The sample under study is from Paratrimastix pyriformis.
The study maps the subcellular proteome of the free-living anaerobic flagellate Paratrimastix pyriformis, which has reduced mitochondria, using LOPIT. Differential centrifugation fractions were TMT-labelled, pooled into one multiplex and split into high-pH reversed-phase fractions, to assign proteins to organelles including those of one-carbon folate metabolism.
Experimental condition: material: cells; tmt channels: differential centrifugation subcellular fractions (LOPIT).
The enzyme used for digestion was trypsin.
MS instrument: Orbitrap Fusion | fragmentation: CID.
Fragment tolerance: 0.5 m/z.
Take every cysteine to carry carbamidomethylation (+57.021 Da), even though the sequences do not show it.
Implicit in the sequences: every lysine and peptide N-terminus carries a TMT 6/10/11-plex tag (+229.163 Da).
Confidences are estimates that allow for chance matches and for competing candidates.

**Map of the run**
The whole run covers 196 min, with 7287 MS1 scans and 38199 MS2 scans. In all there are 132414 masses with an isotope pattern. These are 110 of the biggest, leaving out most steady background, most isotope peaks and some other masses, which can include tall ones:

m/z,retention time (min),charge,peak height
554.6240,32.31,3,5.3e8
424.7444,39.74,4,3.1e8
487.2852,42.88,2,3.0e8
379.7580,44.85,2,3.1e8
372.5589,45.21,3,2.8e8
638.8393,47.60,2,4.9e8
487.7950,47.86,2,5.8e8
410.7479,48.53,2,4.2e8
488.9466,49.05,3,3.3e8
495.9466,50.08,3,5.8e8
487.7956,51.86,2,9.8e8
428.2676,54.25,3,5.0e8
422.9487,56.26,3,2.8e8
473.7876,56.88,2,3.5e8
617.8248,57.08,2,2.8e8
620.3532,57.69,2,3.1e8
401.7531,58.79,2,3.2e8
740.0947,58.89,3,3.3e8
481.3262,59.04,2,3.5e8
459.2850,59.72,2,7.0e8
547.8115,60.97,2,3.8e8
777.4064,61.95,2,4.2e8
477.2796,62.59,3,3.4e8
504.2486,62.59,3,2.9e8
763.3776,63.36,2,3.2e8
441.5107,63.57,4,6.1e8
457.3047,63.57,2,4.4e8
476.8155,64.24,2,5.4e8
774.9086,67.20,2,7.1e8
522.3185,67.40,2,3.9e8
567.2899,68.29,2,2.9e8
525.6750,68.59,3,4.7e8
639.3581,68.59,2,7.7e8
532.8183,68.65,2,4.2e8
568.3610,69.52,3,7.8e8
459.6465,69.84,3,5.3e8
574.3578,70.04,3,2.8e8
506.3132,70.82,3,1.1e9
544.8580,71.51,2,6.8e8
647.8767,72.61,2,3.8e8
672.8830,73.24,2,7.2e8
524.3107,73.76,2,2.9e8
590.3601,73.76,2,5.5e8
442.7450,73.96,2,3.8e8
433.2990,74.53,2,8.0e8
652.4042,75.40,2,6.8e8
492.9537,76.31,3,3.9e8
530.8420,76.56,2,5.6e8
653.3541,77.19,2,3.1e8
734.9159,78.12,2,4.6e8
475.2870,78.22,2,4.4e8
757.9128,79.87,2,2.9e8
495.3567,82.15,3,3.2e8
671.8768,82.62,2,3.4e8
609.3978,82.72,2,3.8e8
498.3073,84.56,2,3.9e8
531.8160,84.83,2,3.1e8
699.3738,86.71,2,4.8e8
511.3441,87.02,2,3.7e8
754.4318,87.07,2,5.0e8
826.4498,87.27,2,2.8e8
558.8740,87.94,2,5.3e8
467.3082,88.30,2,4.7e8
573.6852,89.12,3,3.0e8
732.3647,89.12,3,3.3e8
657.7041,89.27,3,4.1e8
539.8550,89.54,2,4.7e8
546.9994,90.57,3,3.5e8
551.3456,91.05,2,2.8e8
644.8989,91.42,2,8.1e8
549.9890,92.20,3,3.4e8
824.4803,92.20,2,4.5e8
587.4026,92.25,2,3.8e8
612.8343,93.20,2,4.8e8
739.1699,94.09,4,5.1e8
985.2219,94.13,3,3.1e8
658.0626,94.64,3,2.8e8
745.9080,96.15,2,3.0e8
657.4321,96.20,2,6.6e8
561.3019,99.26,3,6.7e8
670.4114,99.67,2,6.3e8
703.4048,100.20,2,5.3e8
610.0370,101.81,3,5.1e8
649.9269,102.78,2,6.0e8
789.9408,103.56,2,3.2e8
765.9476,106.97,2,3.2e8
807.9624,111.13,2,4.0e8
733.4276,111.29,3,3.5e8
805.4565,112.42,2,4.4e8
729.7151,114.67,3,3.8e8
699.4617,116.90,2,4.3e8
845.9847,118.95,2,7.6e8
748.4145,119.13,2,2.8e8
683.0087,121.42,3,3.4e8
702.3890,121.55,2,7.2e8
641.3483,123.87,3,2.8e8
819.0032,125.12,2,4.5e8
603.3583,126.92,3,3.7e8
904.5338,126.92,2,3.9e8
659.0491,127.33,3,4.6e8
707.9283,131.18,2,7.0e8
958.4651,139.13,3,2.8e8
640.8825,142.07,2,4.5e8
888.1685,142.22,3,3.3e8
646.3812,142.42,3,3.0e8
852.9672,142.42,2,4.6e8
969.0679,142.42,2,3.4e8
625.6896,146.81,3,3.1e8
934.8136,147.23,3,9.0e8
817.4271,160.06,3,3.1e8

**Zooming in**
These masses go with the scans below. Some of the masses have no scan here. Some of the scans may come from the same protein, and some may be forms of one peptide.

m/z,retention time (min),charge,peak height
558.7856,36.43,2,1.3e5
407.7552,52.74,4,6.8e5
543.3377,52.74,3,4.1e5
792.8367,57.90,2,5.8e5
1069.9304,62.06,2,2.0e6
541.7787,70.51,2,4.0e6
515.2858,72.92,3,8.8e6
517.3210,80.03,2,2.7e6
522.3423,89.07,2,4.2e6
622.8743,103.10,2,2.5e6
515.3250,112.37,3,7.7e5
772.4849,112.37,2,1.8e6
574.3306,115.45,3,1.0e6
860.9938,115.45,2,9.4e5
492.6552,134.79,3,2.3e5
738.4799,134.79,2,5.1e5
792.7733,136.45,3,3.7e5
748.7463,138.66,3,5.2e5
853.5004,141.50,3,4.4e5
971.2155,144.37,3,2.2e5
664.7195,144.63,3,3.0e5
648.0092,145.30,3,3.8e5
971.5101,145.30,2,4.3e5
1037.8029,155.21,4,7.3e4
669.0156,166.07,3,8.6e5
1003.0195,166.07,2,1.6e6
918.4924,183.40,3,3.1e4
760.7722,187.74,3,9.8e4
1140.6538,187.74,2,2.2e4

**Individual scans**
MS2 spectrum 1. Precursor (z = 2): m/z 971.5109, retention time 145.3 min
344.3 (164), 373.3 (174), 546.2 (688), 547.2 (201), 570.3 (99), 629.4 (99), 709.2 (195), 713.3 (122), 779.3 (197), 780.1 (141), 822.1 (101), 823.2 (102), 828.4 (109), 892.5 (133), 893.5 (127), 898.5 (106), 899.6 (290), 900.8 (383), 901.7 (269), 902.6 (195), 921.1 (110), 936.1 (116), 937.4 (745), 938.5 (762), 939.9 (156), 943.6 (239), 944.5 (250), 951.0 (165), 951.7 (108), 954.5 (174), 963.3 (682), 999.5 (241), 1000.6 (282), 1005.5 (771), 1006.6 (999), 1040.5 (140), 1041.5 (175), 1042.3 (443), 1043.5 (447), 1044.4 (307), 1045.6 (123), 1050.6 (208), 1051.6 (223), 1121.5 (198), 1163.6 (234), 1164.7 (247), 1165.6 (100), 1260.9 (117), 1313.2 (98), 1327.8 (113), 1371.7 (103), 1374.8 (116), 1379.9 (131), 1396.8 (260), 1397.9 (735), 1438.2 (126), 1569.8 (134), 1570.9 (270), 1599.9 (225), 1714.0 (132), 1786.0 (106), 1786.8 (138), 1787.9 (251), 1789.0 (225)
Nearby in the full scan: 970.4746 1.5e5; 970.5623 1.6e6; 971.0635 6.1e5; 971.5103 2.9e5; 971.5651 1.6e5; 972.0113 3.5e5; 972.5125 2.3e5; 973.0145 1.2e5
Possible peptides:
1. NSDYLDLLYQDVVR (prob. 99%)
Protein: Nuclear cap-binding protein subunit 1 (PAPYR_10227, A0ABQ8U6I2)
Marked peaks:
344.3	b1
373.3	y3
546.2	b3
547.2	b3 M+1
709.2	b4
779.3	y6
892.5	y7
937.4	b6
963.3	p-NH3(2+)
1005.5	y8
1050.6	b7
1163.6	b8
1569.8	b11

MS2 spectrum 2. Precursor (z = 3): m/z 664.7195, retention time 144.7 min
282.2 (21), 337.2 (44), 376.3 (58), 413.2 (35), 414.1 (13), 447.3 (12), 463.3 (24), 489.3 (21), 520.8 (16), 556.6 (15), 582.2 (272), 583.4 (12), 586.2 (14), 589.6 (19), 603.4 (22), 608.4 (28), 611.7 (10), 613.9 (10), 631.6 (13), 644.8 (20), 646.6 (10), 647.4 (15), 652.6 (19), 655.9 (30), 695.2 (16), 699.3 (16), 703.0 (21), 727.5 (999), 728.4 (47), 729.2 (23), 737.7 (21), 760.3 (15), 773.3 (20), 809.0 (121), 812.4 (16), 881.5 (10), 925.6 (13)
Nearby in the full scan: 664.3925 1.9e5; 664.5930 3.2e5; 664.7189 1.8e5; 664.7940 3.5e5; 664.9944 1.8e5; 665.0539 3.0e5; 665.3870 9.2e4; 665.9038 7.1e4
Possible peptides:
1. LENILLDADYNLK (prob. 99%)
Protein: non-specific serine/threonine protein kinase (PAPYR_2730, A0ABQ8US20)
Marked peaks:
376.3	y1
463.3	b6(2+)
489.3	y2
582.2	y8-H2O(2+) or y8-NH3(2+)
603.4	y3
809.0	b12(2+)

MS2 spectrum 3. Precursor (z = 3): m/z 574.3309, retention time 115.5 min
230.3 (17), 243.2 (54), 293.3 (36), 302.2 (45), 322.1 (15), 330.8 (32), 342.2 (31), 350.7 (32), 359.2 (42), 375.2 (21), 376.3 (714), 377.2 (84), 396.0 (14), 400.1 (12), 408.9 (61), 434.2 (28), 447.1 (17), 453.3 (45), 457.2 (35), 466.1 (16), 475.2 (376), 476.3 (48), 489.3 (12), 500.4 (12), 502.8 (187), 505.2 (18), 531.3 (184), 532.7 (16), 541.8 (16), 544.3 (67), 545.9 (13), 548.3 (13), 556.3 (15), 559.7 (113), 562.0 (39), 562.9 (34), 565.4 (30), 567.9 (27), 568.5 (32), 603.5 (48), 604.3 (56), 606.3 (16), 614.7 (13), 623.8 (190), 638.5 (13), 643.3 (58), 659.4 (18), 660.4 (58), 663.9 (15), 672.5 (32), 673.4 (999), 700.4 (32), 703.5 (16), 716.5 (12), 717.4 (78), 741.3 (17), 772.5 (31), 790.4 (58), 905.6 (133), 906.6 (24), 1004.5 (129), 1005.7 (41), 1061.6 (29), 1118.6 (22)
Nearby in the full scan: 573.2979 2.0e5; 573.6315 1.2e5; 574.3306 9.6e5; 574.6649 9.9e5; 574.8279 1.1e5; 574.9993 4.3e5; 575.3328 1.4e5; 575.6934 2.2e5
Possible peptides:
1. FQVWDVGGQVK (prob. 99%)
Protein: ADP-ribosylation factor 1 (PAPYR_8607, A0ABQ8UHD4)
Marked peaks:
302.2	y3(2+)
330.8	y4(2+)
376.3	y1
408.9	y6(2+)
453.3	b5(2+)
475.2	y2
476.3	y2 M+1
502.8	b6(2+)
531.3	b7(2+)
559.7	b8(2+) or y8(2+)
603.5	y3
604.3	b3
623.8	b9(2+)
660.4	y4
700.4	y5-NH3
717.4	y5
772.5	b4-H2O
790.4	b4
905.6	b5
906.6	b5 M+1
1004.5	b6
1005.7	b6 M+1
1061.6	b7
1118.6	b8

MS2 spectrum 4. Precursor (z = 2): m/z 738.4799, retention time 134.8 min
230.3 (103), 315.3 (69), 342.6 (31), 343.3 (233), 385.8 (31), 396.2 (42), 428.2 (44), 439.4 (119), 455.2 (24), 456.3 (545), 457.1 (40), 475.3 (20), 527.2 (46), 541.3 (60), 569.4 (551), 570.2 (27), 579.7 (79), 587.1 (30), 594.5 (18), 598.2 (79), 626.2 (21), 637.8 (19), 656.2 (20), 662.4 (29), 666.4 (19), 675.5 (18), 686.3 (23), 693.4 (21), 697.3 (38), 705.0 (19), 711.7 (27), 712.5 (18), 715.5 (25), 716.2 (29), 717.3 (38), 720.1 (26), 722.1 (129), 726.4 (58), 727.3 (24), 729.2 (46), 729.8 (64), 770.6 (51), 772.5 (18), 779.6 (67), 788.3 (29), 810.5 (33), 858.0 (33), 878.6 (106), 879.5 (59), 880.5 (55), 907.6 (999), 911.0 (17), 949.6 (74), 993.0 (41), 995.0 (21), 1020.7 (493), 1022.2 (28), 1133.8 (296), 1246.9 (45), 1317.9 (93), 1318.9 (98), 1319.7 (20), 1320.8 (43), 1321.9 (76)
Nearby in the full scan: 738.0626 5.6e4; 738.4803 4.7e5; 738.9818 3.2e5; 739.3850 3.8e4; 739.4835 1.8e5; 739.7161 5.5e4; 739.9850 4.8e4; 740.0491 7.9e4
Possible peptides:
1. LLLPLVAAPPSR (prob. 99%)
Protein: Aladin (PAPYR_3242, A0ABQ8UN41)
Marked peaks:
315.3	a1
343.3	b1
428.2	a2
439.4	b2-NH3 or y4-NH3
456.3	y4 or b2
527.2	y5
541.3	a3
569.4	b3
570.2	b3 M+1
666.4	b4
697.3	y7
779.6	b5
810.5	y8
878.6	b6
879.5	b6 M+1
907.6	y9
949.6	b7
1020.7	y10 or b8
1133.8	y11

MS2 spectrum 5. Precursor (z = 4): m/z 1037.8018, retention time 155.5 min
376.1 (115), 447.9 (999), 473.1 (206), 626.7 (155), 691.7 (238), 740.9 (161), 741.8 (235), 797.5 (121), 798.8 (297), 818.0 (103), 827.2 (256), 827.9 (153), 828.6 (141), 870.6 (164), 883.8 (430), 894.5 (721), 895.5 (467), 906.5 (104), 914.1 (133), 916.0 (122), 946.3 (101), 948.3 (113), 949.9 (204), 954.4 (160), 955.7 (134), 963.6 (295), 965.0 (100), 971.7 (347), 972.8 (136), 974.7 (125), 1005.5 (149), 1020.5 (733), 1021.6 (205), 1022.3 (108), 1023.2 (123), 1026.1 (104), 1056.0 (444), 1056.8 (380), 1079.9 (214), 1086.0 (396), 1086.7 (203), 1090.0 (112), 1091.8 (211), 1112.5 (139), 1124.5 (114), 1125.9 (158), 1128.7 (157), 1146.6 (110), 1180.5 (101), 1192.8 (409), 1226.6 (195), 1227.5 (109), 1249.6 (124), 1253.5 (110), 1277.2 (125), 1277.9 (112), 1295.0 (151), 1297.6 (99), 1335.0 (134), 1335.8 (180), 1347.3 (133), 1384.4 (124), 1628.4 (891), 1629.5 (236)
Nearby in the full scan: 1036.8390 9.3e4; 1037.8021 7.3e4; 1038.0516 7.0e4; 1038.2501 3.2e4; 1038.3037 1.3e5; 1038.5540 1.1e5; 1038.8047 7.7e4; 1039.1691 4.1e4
Possible peptides:
1. LVYHTFFDEVDGLCIAPDEHPLLLTEPPLNPK (prob. 99%)
Protein: Actin (PAPYR_2208, A0ABQ8UWP3)
Marked peaks:
376.1	y1
447.9	y6(2+)
473.1	y2
626.7	b8(2+)
740.9	b10(2+)
797.5	y5
883.8	b13(2+)
894.5	y6
895.5	y6 M+1
914.1	y14(2+)
963.6	b14(2+)
1020.5	y16(2+) or b15(2+)
1056.0	y17(2+) or b16(2+)
1086.0	b26(3+)
1112.5	y18(2+)
1124.5	y8
1277.2	y21(2+)
1295.0	b20(2+)
1335.0	y22(2+)
1384.4	y23(2+)

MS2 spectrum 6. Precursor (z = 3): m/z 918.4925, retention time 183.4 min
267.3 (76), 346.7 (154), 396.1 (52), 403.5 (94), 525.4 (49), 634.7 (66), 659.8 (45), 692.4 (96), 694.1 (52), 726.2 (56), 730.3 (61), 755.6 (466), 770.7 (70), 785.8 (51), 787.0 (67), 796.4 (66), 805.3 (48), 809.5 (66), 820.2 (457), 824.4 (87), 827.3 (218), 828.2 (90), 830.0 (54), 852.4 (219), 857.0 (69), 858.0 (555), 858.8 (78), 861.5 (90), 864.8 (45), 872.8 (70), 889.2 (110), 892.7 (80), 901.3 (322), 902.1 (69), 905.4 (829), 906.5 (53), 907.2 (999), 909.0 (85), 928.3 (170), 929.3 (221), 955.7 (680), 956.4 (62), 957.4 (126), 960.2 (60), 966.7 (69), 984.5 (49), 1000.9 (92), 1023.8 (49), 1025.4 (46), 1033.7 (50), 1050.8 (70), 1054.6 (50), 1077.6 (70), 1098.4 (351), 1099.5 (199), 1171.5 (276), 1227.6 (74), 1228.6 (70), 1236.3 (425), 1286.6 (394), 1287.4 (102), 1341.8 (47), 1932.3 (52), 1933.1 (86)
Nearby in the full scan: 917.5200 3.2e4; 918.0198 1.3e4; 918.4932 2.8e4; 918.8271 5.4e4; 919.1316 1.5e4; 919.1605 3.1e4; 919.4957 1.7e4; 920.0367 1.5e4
Possible peptides: none found

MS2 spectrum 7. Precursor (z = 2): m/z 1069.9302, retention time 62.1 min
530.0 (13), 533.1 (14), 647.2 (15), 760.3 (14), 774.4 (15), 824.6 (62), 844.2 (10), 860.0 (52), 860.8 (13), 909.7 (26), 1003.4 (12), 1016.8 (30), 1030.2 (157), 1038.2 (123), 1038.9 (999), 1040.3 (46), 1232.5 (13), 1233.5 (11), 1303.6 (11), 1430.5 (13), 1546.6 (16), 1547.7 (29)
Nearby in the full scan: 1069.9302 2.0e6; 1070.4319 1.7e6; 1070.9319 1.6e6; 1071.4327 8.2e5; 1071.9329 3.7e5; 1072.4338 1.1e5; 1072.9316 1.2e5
Possible peptides: no reliable match

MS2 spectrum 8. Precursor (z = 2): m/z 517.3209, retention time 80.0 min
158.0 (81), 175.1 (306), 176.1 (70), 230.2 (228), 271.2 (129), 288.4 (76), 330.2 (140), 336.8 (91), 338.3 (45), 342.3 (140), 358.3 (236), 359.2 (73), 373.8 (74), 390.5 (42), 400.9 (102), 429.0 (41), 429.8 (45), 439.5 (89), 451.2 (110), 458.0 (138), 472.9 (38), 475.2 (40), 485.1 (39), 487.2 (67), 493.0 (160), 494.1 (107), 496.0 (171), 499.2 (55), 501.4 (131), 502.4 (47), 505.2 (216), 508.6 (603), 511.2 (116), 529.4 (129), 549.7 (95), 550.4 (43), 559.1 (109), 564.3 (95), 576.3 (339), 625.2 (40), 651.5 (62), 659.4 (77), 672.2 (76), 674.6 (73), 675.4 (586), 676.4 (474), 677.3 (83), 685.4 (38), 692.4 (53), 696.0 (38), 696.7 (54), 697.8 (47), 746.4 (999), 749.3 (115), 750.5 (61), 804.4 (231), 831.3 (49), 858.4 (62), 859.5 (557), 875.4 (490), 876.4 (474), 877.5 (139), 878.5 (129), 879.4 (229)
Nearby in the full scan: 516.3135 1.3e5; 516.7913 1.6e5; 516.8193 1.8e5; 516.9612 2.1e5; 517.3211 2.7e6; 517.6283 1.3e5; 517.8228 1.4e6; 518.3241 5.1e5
Possible peptides:
1. QFAVALR (prob. 99%)
Protein: Aladin (PAPYR_3242, A0ABQ8UN41)
Marked peaks:
158.0	y1-NH3
175.1	y1
271.2	y2-NH3
330.2	a1
358.3	b1
359.2	y3
487.2	b2-H2O
505.2	b2
508.6	p-H2O(2+)
529.4	y5
576.3	b3
659.4	y6-NH3
675.4	b4
676.4	y6
677.3	y6 M+1
746.4	b5
859.5	b6

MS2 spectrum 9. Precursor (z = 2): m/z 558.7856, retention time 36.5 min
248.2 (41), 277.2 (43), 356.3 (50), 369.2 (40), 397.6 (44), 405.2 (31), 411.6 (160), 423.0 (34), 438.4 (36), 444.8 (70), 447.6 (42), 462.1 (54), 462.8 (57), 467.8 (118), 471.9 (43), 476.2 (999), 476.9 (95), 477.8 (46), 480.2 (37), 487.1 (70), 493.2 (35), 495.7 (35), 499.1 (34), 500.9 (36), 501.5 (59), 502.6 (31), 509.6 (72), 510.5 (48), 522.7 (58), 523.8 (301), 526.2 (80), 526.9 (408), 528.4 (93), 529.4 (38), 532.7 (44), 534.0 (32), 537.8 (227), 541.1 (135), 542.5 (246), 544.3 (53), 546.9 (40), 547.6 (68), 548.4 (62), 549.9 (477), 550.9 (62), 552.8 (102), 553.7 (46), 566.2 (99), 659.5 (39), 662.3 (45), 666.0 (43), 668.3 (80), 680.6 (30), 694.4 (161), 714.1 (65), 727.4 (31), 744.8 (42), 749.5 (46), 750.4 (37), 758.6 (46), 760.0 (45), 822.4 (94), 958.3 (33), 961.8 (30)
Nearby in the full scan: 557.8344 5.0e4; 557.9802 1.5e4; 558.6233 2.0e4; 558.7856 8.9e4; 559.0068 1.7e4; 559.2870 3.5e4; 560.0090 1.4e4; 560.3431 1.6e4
Possible peptides: unknown

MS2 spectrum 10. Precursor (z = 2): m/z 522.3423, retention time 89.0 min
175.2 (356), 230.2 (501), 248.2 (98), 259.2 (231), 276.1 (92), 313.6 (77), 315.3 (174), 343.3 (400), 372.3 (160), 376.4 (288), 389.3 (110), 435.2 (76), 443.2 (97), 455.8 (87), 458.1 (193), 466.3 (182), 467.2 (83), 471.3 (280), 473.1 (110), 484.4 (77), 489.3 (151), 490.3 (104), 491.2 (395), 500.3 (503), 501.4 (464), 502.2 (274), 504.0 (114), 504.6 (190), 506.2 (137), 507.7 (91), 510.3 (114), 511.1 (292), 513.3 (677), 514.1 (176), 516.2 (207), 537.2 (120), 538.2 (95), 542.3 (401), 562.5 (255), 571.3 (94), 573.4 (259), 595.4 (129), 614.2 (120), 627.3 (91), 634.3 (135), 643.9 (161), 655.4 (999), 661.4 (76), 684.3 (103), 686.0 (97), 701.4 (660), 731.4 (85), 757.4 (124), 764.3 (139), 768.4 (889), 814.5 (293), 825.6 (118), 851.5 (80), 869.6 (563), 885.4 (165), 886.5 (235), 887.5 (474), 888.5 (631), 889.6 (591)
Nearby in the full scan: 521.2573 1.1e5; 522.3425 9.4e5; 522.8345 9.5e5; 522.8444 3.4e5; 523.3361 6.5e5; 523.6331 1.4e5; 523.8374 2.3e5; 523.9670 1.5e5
Possible peptides:
1. LQAILTR (prob. 99%)
Protein: Nuclear cap-binding protein subunit 1 (PAPYR_10227, A0ABQ8U6I2)
Marked peaks:
175.2	y1
259.2	y2-NH3
276.1	y2
315.3	a1
343.3	b1
372.3	y3-NH3
389.3	y3
443.2	a2
471.3	b2
484.4	y4-H2O
513.3	p-H2O(2+)
542.3	b3
573.4	y5
655.4	b4
701.4	y6
768.4	b5
851.5	b6-H2O
869.6	b6

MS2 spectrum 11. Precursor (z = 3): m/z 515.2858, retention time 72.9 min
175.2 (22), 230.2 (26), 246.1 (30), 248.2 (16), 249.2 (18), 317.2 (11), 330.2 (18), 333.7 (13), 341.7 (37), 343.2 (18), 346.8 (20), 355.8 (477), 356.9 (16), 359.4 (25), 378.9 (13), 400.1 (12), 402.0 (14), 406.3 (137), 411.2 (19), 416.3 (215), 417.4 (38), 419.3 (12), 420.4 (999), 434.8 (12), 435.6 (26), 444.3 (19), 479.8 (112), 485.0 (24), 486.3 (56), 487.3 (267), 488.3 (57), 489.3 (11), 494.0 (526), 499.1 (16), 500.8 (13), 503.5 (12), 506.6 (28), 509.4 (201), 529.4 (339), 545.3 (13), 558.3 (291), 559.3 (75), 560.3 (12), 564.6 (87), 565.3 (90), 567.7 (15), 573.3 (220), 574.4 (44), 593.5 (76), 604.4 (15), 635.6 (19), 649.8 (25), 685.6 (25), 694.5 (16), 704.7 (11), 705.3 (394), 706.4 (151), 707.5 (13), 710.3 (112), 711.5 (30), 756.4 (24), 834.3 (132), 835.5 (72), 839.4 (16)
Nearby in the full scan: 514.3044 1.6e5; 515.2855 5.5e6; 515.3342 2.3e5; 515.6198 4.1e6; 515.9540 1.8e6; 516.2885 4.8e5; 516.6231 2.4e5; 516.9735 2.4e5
Possible peptides:
1. LTEHEFAAGLAR (prob. 50%)
2. LTEHEFAAGIAR (prob. 50%)
The I/L forms fit the peaks equally well.
Protein: Uncharacterized protein (PAPYR_7484, A0ABQ8UD26)
Marked peaks (top candidate):
175.2	y1
246.1	y2
355.8	b4(2+)
416.3	y4 or a2
420.4	b5(2+)
486.3	y9(2+)
487.3	y5
488.3	y5 M+1
494.0	b6(2+)
509.4	p-H2O(3+)
529.4	b7(2+)
558.3	y6
559.3	y6 M+1
564.6	b8(2+)
573.3	b3
574.4	b3 M+1
593.5	b9(2+)
649.8	b10(2+)
685.6	b11(2+)
705.3	y7
706.4	y7 M+1
710.3	b4
834.3	y8
835.5	y8 M+1

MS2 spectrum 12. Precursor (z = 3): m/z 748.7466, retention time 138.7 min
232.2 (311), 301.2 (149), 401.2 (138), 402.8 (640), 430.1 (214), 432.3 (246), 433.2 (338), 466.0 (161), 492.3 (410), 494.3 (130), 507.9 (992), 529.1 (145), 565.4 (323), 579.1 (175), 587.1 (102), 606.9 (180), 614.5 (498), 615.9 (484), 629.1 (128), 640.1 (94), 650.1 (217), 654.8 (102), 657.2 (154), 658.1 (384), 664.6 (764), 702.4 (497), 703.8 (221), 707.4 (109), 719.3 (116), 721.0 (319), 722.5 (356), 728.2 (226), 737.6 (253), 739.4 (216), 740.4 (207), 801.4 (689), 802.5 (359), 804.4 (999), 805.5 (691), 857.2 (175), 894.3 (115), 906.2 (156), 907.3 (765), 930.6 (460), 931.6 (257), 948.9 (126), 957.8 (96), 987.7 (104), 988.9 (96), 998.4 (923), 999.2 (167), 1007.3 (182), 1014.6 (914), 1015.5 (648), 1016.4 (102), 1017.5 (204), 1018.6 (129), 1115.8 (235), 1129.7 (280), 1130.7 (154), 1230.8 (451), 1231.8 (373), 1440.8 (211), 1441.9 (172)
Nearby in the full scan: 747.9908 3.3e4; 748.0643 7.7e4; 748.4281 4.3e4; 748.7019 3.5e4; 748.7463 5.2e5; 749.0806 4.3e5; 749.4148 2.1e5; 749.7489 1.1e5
Possible peptides:
1. YVPLVEGQDPLPQFTVGR (prob. 99%)
Protein: Metallo-beta-lactamase domain-containing protein (PAPYR_10599, A0ABQ8UBB7)
Marked peaks:
232.2	y2
401.2	b5(2+)
402.8	y7(2+)
432.3	y4
466.0	b6(2+)
492.3	b2
494.3	b7(2+)
507.9	y9(2+)
565.4	y10(2+)
606.9	b9-H2O(2+)
615.9	b9(2+)
658.1	y12(2+)
664.6	b10(2+)
702.4	b4
707.4	y6
721.0	b11(2+)
722.5	y13(2+)
801.4	b5
802.5	b5 M+1
804.4	y7
907.3	b14(2+)
930.6	b6
931.6	b6 M+1
957.8	b15(2+)
987.7	b7
1007.3	b16(2+)
1014.6	y9
1015.5	y9 M+1
1129.7	y10
1130.7	y10 M+1
1440.8	b11
1441.9	b11 M+1

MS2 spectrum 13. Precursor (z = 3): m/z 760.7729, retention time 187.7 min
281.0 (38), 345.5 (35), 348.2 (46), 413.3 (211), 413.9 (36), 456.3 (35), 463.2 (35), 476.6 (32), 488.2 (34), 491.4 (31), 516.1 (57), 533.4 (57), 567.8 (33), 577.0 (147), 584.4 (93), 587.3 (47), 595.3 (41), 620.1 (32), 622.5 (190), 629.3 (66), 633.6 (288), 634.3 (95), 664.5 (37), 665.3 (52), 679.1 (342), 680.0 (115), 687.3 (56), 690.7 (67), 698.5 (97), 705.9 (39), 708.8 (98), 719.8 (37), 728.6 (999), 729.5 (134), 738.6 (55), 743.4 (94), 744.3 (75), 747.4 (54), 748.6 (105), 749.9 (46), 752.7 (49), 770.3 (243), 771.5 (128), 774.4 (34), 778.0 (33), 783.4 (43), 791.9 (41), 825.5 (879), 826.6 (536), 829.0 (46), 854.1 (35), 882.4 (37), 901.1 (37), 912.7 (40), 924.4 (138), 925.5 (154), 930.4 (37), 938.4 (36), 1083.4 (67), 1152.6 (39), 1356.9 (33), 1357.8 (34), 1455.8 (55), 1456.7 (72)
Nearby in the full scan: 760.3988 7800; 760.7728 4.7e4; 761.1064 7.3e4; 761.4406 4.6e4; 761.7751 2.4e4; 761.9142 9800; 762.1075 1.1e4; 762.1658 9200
Possible peptides:
1. LLQWPSECLVPVLDLLR (prob. 99%)
Protein: Phospholipase A-2-activating protein (PAPYR_5636, A0ABQ8UKC3)
Marked peaks:
413.3	y7(2+)
456.3	b2
516.1	y4
584.4	b3
622.5	b8(2+)
629.3	y5
679.1	b9(2+)
698.5	y12-H2O(2+)
728.6	b10(2+) or y6
770.3	b4
771.5	b4 M+1
825.5	y7
924.4	y8
1083.4	b7
1356.9	b9
1357.8	b9 M+1
1455.8	b10

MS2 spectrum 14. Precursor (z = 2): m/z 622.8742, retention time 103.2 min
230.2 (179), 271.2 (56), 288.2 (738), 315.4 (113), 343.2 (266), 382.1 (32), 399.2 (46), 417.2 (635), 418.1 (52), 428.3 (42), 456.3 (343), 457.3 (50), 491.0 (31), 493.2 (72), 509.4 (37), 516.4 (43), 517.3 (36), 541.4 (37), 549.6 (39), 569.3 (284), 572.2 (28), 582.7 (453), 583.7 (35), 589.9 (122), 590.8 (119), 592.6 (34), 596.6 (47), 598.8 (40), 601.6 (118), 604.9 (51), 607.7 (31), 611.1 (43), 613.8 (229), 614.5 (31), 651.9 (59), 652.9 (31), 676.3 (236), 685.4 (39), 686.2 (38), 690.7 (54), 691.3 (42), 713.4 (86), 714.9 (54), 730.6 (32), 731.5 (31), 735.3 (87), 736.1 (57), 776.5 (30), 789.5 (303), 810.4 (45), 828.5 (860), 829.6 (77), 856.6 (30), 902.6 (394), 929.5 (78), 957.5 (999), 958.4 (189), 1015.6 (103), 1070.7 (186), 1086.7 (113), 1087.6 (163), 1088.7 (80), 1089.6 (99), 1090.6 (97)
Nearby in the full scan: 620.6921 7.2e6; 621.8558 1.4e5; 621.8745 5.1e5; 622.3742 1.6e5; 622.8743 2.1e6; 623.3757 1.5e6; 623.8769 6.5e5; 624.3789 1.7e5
Possible peptides:
1. LLLGSDELR (prob. 99%)
Protein: ADP-ribosylation factor 1 (PAPYR_8607, A0ABQ8UHD4)
Marked peaks:
288.2	y2
315.4	a1
343.2	b1
399.2	y3-H2O
417.2	y3
418.1	y3 M+1
428.3	a2
456.3	b2
457.3	b2 M+1
541.4	a3
569.3	b3
613.8	p-H2O(2+)
676.3	y6
685.4	a5
713.4	b5
789.5	y7
810.4	b6-H2O
828.5	b6
829.6	b6 M+1
902.6	y8
929.5	a7
957.5	b7
958.4	b7 M+1
1070.7	b8

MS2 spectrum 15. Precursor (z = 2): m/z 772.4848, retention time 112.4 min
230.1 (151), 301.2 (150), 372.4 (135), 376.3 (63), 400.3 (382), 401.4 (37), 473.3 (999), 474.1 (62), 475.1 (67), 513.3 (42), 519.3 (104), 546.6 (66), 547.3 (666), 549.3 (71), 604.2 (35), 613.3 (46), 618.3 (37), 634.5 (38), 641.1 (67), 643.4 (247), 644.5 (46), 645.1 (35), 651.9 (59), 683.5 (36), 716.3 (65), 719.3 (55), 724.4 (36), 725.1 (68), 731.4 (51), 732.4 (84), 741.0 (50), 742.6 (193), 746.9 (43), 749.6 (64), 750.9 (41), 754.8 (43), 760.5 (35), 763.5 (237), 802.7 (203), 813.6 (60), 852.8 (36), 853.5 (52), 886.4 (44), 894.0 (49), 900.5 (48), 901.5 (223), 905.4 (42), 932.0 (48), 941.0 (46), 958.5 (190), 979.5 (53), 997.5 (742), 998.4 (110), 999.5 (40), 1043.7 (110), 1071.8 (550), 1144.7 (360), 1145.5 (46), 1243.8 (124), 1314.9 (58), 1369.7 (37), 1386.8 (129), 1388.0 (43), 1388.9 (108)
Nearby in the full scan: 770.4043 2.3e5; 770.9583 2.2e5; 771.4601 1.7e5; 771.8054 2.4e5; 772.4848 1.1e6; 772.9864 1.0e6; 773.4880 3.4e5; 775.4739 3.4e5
Possible peptides:
1. AVFPSAVGLPK (prob. 99%)
Protein: Actin (PAPYR_2208, A0ABQ8UWP3)
Marked peaks:
301.2	b1
376.3	y1
400.3	b2
401.4	b2 M+1
473.3	y2
474.1	y2 M+1
519.3	a3
547.3	b3
643.4	y4
731.4	b5
742.6	y5
763.5	p-H2O(2+)
802.7	b6
813.6	y6
900.5	y7
901.5	b7
958.5	b8
997.5	y8
998.4	y8 M+1
1071.8	b9
1144.7	y9
1243.8	y10

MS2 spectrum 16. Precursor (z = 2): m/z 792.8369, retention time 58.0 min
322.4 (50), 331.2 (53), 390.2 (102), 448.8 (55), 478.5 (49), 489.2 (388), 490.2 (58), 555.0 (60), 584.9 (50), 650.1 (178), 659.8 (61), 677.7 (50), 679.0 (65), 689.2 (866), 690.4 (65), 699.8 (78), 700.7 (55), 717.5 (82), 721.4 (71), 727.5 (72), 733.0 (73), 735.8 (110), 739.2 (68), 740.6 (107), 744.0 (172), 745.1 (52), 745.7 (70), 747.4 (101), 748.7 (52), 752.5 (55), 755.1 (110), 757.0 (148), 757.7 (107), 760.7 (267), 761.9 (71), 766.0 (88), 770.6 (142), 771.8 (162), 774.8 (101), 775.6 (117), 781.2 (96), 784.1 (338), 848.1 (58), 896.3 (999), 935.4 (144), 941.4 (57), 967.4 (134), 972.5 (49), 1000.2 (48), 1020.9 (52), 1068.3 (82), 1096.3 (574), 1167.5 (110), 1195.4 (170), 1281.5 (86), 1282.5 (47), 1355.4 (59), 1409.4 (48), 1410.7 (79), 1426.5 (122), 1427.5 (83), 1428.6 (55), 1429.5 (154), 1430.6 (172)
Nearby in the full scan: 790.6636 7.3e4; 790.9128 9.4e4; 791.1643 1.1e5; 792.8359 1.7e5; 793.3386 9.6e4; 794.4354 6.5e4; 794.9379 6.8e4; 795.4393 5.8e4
Possible peptides:
1. CMEMDAEANER (prob. 99%)
Protein: Nuclear cap-binding protein subunit 1 (PAPYR_10227, A0ABQ8U6I2)
Marked peaks:
390.2	b1
489.2	y4
490.2	y4 M+1
650.1	b3
689.2	y6
690.4	y6 M+1
781.2	b4
784.1	p-H2O(2+)
896.3	b5
935.4	y8
967.4	b6
1096.3	b7
1167.5	b8
1195.4	y10
1281.5	b9
1282.5	b9 M+1
1410.7	b10

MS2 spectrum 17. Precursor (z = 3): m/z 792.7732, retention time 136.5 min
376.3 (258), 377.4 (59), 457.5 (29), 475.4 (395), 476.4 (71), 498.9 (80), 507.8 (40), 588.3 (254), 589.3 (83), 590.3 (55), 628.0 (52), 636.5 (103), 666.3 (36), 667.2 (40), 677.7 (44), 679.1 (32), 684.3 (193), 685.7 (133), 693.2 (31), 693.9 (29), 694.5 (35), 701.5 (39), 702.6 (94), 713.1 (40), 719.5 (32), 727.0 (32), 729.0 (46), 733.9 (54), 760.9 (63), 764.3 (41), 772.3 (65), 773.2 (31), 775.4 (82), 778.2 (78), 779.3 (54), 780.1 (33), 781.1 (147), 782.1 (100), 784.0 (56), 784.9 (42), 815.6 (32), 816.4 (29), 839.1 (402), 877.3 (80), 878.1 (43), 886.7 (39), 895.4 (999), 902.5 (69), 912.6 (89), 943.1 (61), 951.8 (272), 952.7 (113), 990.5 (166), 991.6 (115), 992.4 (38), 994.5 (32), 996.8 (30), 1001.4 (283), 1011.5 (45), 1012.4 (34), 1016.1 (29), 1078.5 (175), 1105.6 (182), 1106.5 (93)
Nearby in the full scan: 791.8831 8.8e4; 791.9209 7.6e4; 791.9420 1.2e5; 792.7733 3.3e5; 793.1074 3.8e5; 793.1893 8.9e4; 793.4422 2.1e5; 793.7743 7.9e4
Possible peptides:
1. SICGMVIDPNSASNLLVK (prob. 99%)
Protein: Uncharacterized protein (PAPYR_7484, A0ABQ8UD26)
Marked peaks:
376.3	y1
377.4	y1 M+1
475.4	y2
476.4	y2 M+1
588.3	y3 or y9(2+)
636.5	y10(2+)
701.5	y4
702.6	b11(2+)
815.6	y5
877.3	b6
895.4	b15(2+)
902.5	y6
951.8	b16(2+)
990.5	b7
991.6	b7 M+1
1001.4	b17(2+)
1105.6	b8
1106.5	b8 M+1

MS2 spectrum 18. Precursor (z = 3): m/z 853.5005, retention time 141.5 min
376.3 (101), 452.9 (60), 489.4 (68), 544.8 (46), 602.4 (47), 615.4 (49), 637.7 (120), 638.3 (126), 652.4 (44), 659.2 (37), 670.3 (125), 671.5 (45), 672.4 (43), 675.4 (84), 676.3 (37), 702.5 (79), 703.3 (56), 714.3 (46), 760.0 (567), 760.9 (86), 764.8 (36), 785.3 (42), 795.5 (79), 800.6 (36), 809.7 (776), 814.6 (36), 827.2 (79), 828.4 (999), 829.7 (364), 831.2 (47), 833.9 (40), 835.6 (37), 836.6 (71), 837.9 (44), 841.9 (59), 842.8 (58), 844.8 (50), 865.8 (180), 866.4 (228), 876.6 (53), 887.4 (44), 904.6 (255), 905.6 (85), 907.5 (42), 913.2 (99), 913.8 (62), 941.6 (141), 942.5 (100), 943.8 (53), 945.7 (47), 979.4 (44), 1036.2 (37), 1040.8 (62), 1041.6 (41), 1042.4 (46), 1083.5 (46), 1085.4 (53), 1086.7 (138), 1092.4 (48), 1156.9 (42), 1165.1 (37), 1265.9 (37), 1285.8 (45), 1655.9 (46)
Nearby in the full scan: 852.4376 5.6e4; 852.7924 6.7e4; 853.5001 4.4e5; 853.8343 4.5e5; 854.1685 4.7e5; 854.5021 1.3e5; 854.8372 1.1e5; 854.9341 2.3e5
Possible peptides:
1. IITLPHPSADEDVLPELLK (prob. 99%)
Protein: Aladin (PAPYR_3242, A0ABQ8UN41)
Marked peaks:
376.3	y1
452.9	b6(2+)
489.4	y2
544.8	b8(2+)
602.4	y3
638.3	b10(2+)
652.4	b4-H2O
670.3	b4
671.5	b4 M+1
702.5	b11(2+)
760.0	b12(2+)
809.7	b13(2+)
828.4	y5 or y13(2+)
866.4	b14(2+)
904.6	b6
905.6	b6 M+1
941.6	y6
942.5	y6 M+1
1040.8	y7
1092.4	b18(2+)

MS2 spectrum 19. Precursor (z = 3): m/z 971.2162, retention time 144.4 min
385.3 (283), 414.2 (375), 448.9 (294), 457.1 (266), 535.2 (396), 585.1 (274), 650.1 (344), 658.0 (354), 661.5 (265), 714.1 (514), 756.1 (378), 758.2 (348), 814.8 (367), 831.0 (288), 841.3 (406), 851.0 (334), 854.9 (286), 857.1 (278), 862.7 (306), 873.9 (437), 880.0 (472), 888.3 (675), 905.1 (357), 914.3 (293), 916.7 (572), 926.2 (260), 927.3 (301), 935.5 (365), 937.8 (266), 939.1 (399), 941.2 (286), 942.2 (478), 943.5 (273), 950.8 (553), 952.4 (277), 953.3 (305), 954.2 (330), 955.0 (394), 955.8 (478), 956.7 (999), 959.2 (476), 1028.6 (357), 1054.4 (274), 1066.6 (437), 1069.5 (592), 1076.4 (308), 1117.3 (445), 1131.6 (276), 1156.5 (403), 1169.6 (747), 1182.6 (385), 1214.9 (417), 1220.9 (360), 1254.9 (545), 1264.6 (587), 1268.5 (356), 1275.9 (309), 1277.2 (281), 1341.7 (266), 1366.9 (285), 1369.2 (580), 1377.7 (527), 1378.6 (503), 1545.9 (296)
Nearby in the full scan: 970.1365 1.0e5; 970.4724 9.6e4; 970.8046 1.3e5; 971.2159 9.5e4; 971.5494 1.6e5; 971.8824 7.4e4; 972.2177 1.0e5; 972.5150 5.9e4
Possible peptides: unassigned

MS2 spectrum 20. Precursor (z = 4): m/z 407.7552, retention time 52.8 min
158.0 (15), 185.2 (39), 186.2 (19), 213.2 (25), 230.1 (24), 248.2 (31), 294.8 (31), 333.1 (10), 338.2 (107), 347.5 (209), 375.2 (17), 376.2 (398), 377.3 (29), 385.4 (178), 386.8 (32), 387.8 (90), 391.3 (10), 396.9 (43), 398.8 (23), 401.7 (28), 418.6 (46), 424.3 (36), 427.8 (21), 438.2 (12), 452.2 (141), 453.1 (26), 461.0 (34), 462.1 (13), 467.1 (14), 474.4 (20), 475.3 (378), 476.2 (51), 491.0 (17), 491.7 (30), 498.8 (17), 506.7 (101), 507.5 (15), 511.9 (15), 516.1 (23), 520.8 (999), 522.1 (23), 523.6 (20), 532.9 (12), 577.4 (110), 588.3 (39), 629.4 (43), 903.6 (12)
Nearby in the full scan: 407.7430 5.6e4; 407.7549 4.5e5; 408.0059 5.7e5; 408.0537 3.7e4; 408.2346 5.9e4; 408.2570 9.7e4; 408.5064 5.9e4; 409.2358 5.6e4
Possible peptides:
1. M[+15.9949]AALLSAHLVK (prob. 99%)
Protein: Nuclear cap-binding protein subunit 1 (PAPYR_10227, A0ABQ8U6I2)
Marked peaks:
294.8	y3(2+)
376.2	y1
398.8	y5(2+)
452.2	b7(2+)
475.3	y2
476.2	y2 M+1
520.8	b8(2+)
577.4	b9(2+)
588.3	y3

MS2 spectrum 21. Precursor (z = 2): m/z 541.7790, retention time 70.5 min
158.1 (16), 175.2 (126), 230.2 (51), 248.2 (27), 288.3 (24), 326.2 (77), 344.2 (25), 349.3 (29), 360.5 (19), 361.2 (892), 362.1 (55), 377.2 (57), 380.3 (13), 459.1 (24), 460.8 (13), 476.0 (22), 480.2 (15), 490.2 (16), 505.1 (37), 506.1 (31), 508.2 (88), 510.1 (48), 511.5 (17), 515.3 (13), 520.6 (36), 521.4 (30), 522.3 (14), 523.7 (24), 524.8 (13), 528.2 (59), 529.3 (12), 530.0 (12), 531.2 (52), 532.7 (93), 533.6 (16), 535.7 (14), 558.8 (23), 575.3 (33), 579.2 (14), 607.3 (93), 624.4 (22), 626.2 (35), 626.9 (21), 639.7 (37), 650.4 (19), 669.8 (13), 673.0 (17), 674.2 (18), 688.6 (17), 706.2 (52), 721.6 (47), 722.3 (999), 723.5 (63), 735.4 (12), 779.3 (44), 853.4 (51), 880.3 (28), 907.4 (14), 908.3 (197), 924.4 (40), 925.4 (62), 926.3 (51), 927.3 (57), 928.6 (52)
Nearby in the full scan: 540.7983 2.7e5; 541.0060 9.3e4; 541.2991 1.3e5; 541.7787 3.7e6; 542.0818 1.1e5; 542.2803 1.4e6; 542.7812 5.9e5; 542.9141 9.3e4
Possible peptides:
1. FMVDGER (prob. 99%)
Protein: Small ubiquitin-related modifier (PAPYR_3670, A0ABQ8UM60)
Marked peaks:
175.2	y1
288.3	y5(2+)
344.2	y3-NH3
349.3	a1
361.2	y3
362.1	y3 M+1
377.2	b1
459.1	y4-NH3
508.2	b2
532.7	p-H2O(2+)
575.3	y5
607.3	b3
706.2	y6
722.3	b4
723.5	b4 M+1
779.3	b5
908.3	b6

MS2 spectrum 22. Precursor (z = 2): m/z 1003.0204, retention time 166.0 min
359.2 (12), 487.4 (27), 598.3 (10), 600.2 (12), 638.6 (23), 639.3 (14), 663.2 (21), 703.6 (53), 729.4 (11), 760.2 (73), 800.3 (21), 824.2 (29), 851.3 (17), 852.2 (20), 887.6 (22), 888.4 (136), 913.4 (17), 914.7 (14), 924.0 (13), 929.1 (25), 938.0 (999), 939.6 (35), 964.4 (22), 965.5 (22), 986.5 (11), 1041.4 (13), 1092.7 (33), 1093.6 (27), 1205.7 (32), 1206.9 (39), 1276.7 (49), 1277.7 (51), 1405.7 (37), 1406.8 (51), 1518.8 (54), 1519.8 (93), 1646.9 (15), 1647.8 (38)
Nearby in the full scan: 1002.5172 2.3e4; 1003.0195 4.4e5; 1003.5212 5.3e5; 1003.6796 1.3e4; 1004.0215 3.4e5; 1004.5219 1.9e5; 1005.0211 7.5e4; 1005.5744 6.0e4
Possible peptides:
1. ACSDGMLQLAEIQQVL (prob. 90%)
Protein: Uncharacterized protein (PAPYR_7484, A0ABQ8UD26)
Marked peaks:
487.4	y4
729.4	y6
964.4	b7
1092.7	b8
1093.6	b8 M+1
1205.7	b9
1276.7	b10
1405.7	b11
1518.8	b12
1646.9	b13

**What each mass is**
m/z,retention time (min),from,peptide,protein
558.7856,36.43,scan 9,unassigned,-
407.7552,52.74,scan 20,M[+15.9949]AALLSAHLVK,Nuclear cap-binding protein subunit 1 (A0ABQ8U6I2)
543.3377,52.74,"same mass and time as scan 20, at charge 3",M[+15.9949]AALLSAHLVK,Nuclear cap-binding protein subunit 1 (A0ABQ8U6I2)
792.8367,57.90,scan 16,CMEMDAEANER,Nuclear cap-binding protein subunit 1 (A0ABQ8U6I2)
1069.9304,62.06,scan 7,unassigned,-
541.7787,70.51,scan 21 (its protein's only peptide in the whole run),FMVDGER,Small ubiquitin-related modifier (A0ABQ8UM60) (rests on one peptide)
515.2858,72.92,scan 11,LTEHEFAAGLAR (I or L uncertain),Uncharacterized protein (A0ABQ8UD26)
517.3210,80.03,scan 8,QFAVALR,Aladin (A0ABQ8UN41)
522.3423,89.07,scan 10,LQAILTR,Nuclear cap-binding protein subunit 1 (A0ABQ8U6I2)
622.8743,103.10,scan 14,LLLGSDELR,ADP-ribosylation factor 1 (A0ABQ8UHD4)
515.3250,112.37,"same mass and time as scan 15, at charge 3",AVFPSAVGLPK,Actin (A0ABQ8UWP3)
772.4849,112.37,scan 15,AVFPSAVGLPK,Actin (A0ABQ8UWP3)
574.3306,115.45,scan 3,FQVWDVGGQVK,ADP-ribosylation factor 1 (A0ABQ8UHD4)
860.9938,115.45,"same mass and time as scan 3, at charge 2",FQVWDVGGQVK,ADP-ribosylation factor 1 (A0ABQ8UHD4)
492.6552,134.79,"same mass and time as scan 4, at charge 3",LLLPLVAAPPSR,Aladin (A0ABQ8UN41)
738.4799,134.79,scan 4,LLLPLVAAPPSR,Aladin (A0ABQ8UN41)
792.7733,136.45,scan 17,SICGMVIDPNSASNLLVK,Uncharacterized protein (A0ABQ8UD26)
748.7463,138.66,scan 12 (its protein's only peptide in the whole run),YVPLVEGQDPLPQFTVGR,Metallo-beta-lactamase domain-containing protein (A0ABQ8UBB7) (rests on one peptide)
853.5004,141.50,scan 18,IITLPHPSADEDVLPELLK,Aladin (A0ABQ8UN41)
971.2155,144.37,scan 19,unassigned,-
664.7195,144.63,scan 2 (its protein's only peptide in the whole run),LENILLDADYNLK,non-specific serine/threonine protein kinase (A0ABQ8US20) (rests on one peptide)
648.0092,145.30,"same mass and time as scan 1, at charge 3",NSDYLDLLYQDVVR,Nuclear cap-binding protein subunit 1 (A0ABQ8U6I2)
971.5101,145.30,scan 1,NSDYLDLLYQDVVR,Nuclear cap-binding protein subunit 1 (A0ABQ8U6I2)
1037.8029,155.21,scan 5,LVYHTFFDEVDGLCIAPDEHPLLLTEPPLNPK,Actin (A0ABQ8UWP3)
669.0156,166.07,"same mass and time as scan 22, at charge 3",ACSDGMLQLAEIQQVL,Uncharacterized protein (A0ABQ8UD26)
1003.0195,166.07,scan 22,ACSDGMLQLAEIQQVL,Uncharacterized protein (A0ABQ8UD26)
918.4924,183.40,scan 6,unassigned,-
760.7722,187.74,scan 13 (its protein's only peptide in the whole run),LLQWPSECLVPVLDLLR,Phospholipase A-2-activating protein (A0ABQ8UKC3) (rests on one peptide)
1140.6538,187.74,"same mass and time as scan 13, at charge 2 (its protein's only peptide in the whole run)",LLQWPSECLVPVLDLLR,Phospholipase A-2-activating protein (A0ABQ8UKC3) (rests on one peptide)

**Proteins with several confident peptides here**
- Scans 1, 10, 16 and 20: 4 peptides of Nuclear cap-binding protein subunit 1 (PAPYR_10227, A0ABQ8U6I2). These scans cover residues 181-187, 230-243, 403-413 and 689-699 of its 766 residues.
- Scans 3 and 14: 2 peptides of ADP-ribosylation factor 1 (PAPYR_8607, A0ABQ8UHD4). These scans cover residues 65-75 and 119-127 of its 195 residues.
- Scans 4, 8 and 18: 3 peptides of Aladin (PAPYR_3242, A0ABQ8UN41). These scans cover residues 25-43, 130-141 and 159-165 of its 801 residues.
- Scans 5 and 15: 2 peptides of Actin (PAPYR_2208, A0ABQ8UWP3). These scans cover residues 36-46 and 90-121 of its 383 residues.
- Scans 11, 17 and 22: 3 peptides of Uncharacterized protein (PAPYR_7484, A0ABQ8UD26). These scans cover residues 116-133, 141-152 and 169-184 of its 380 residues.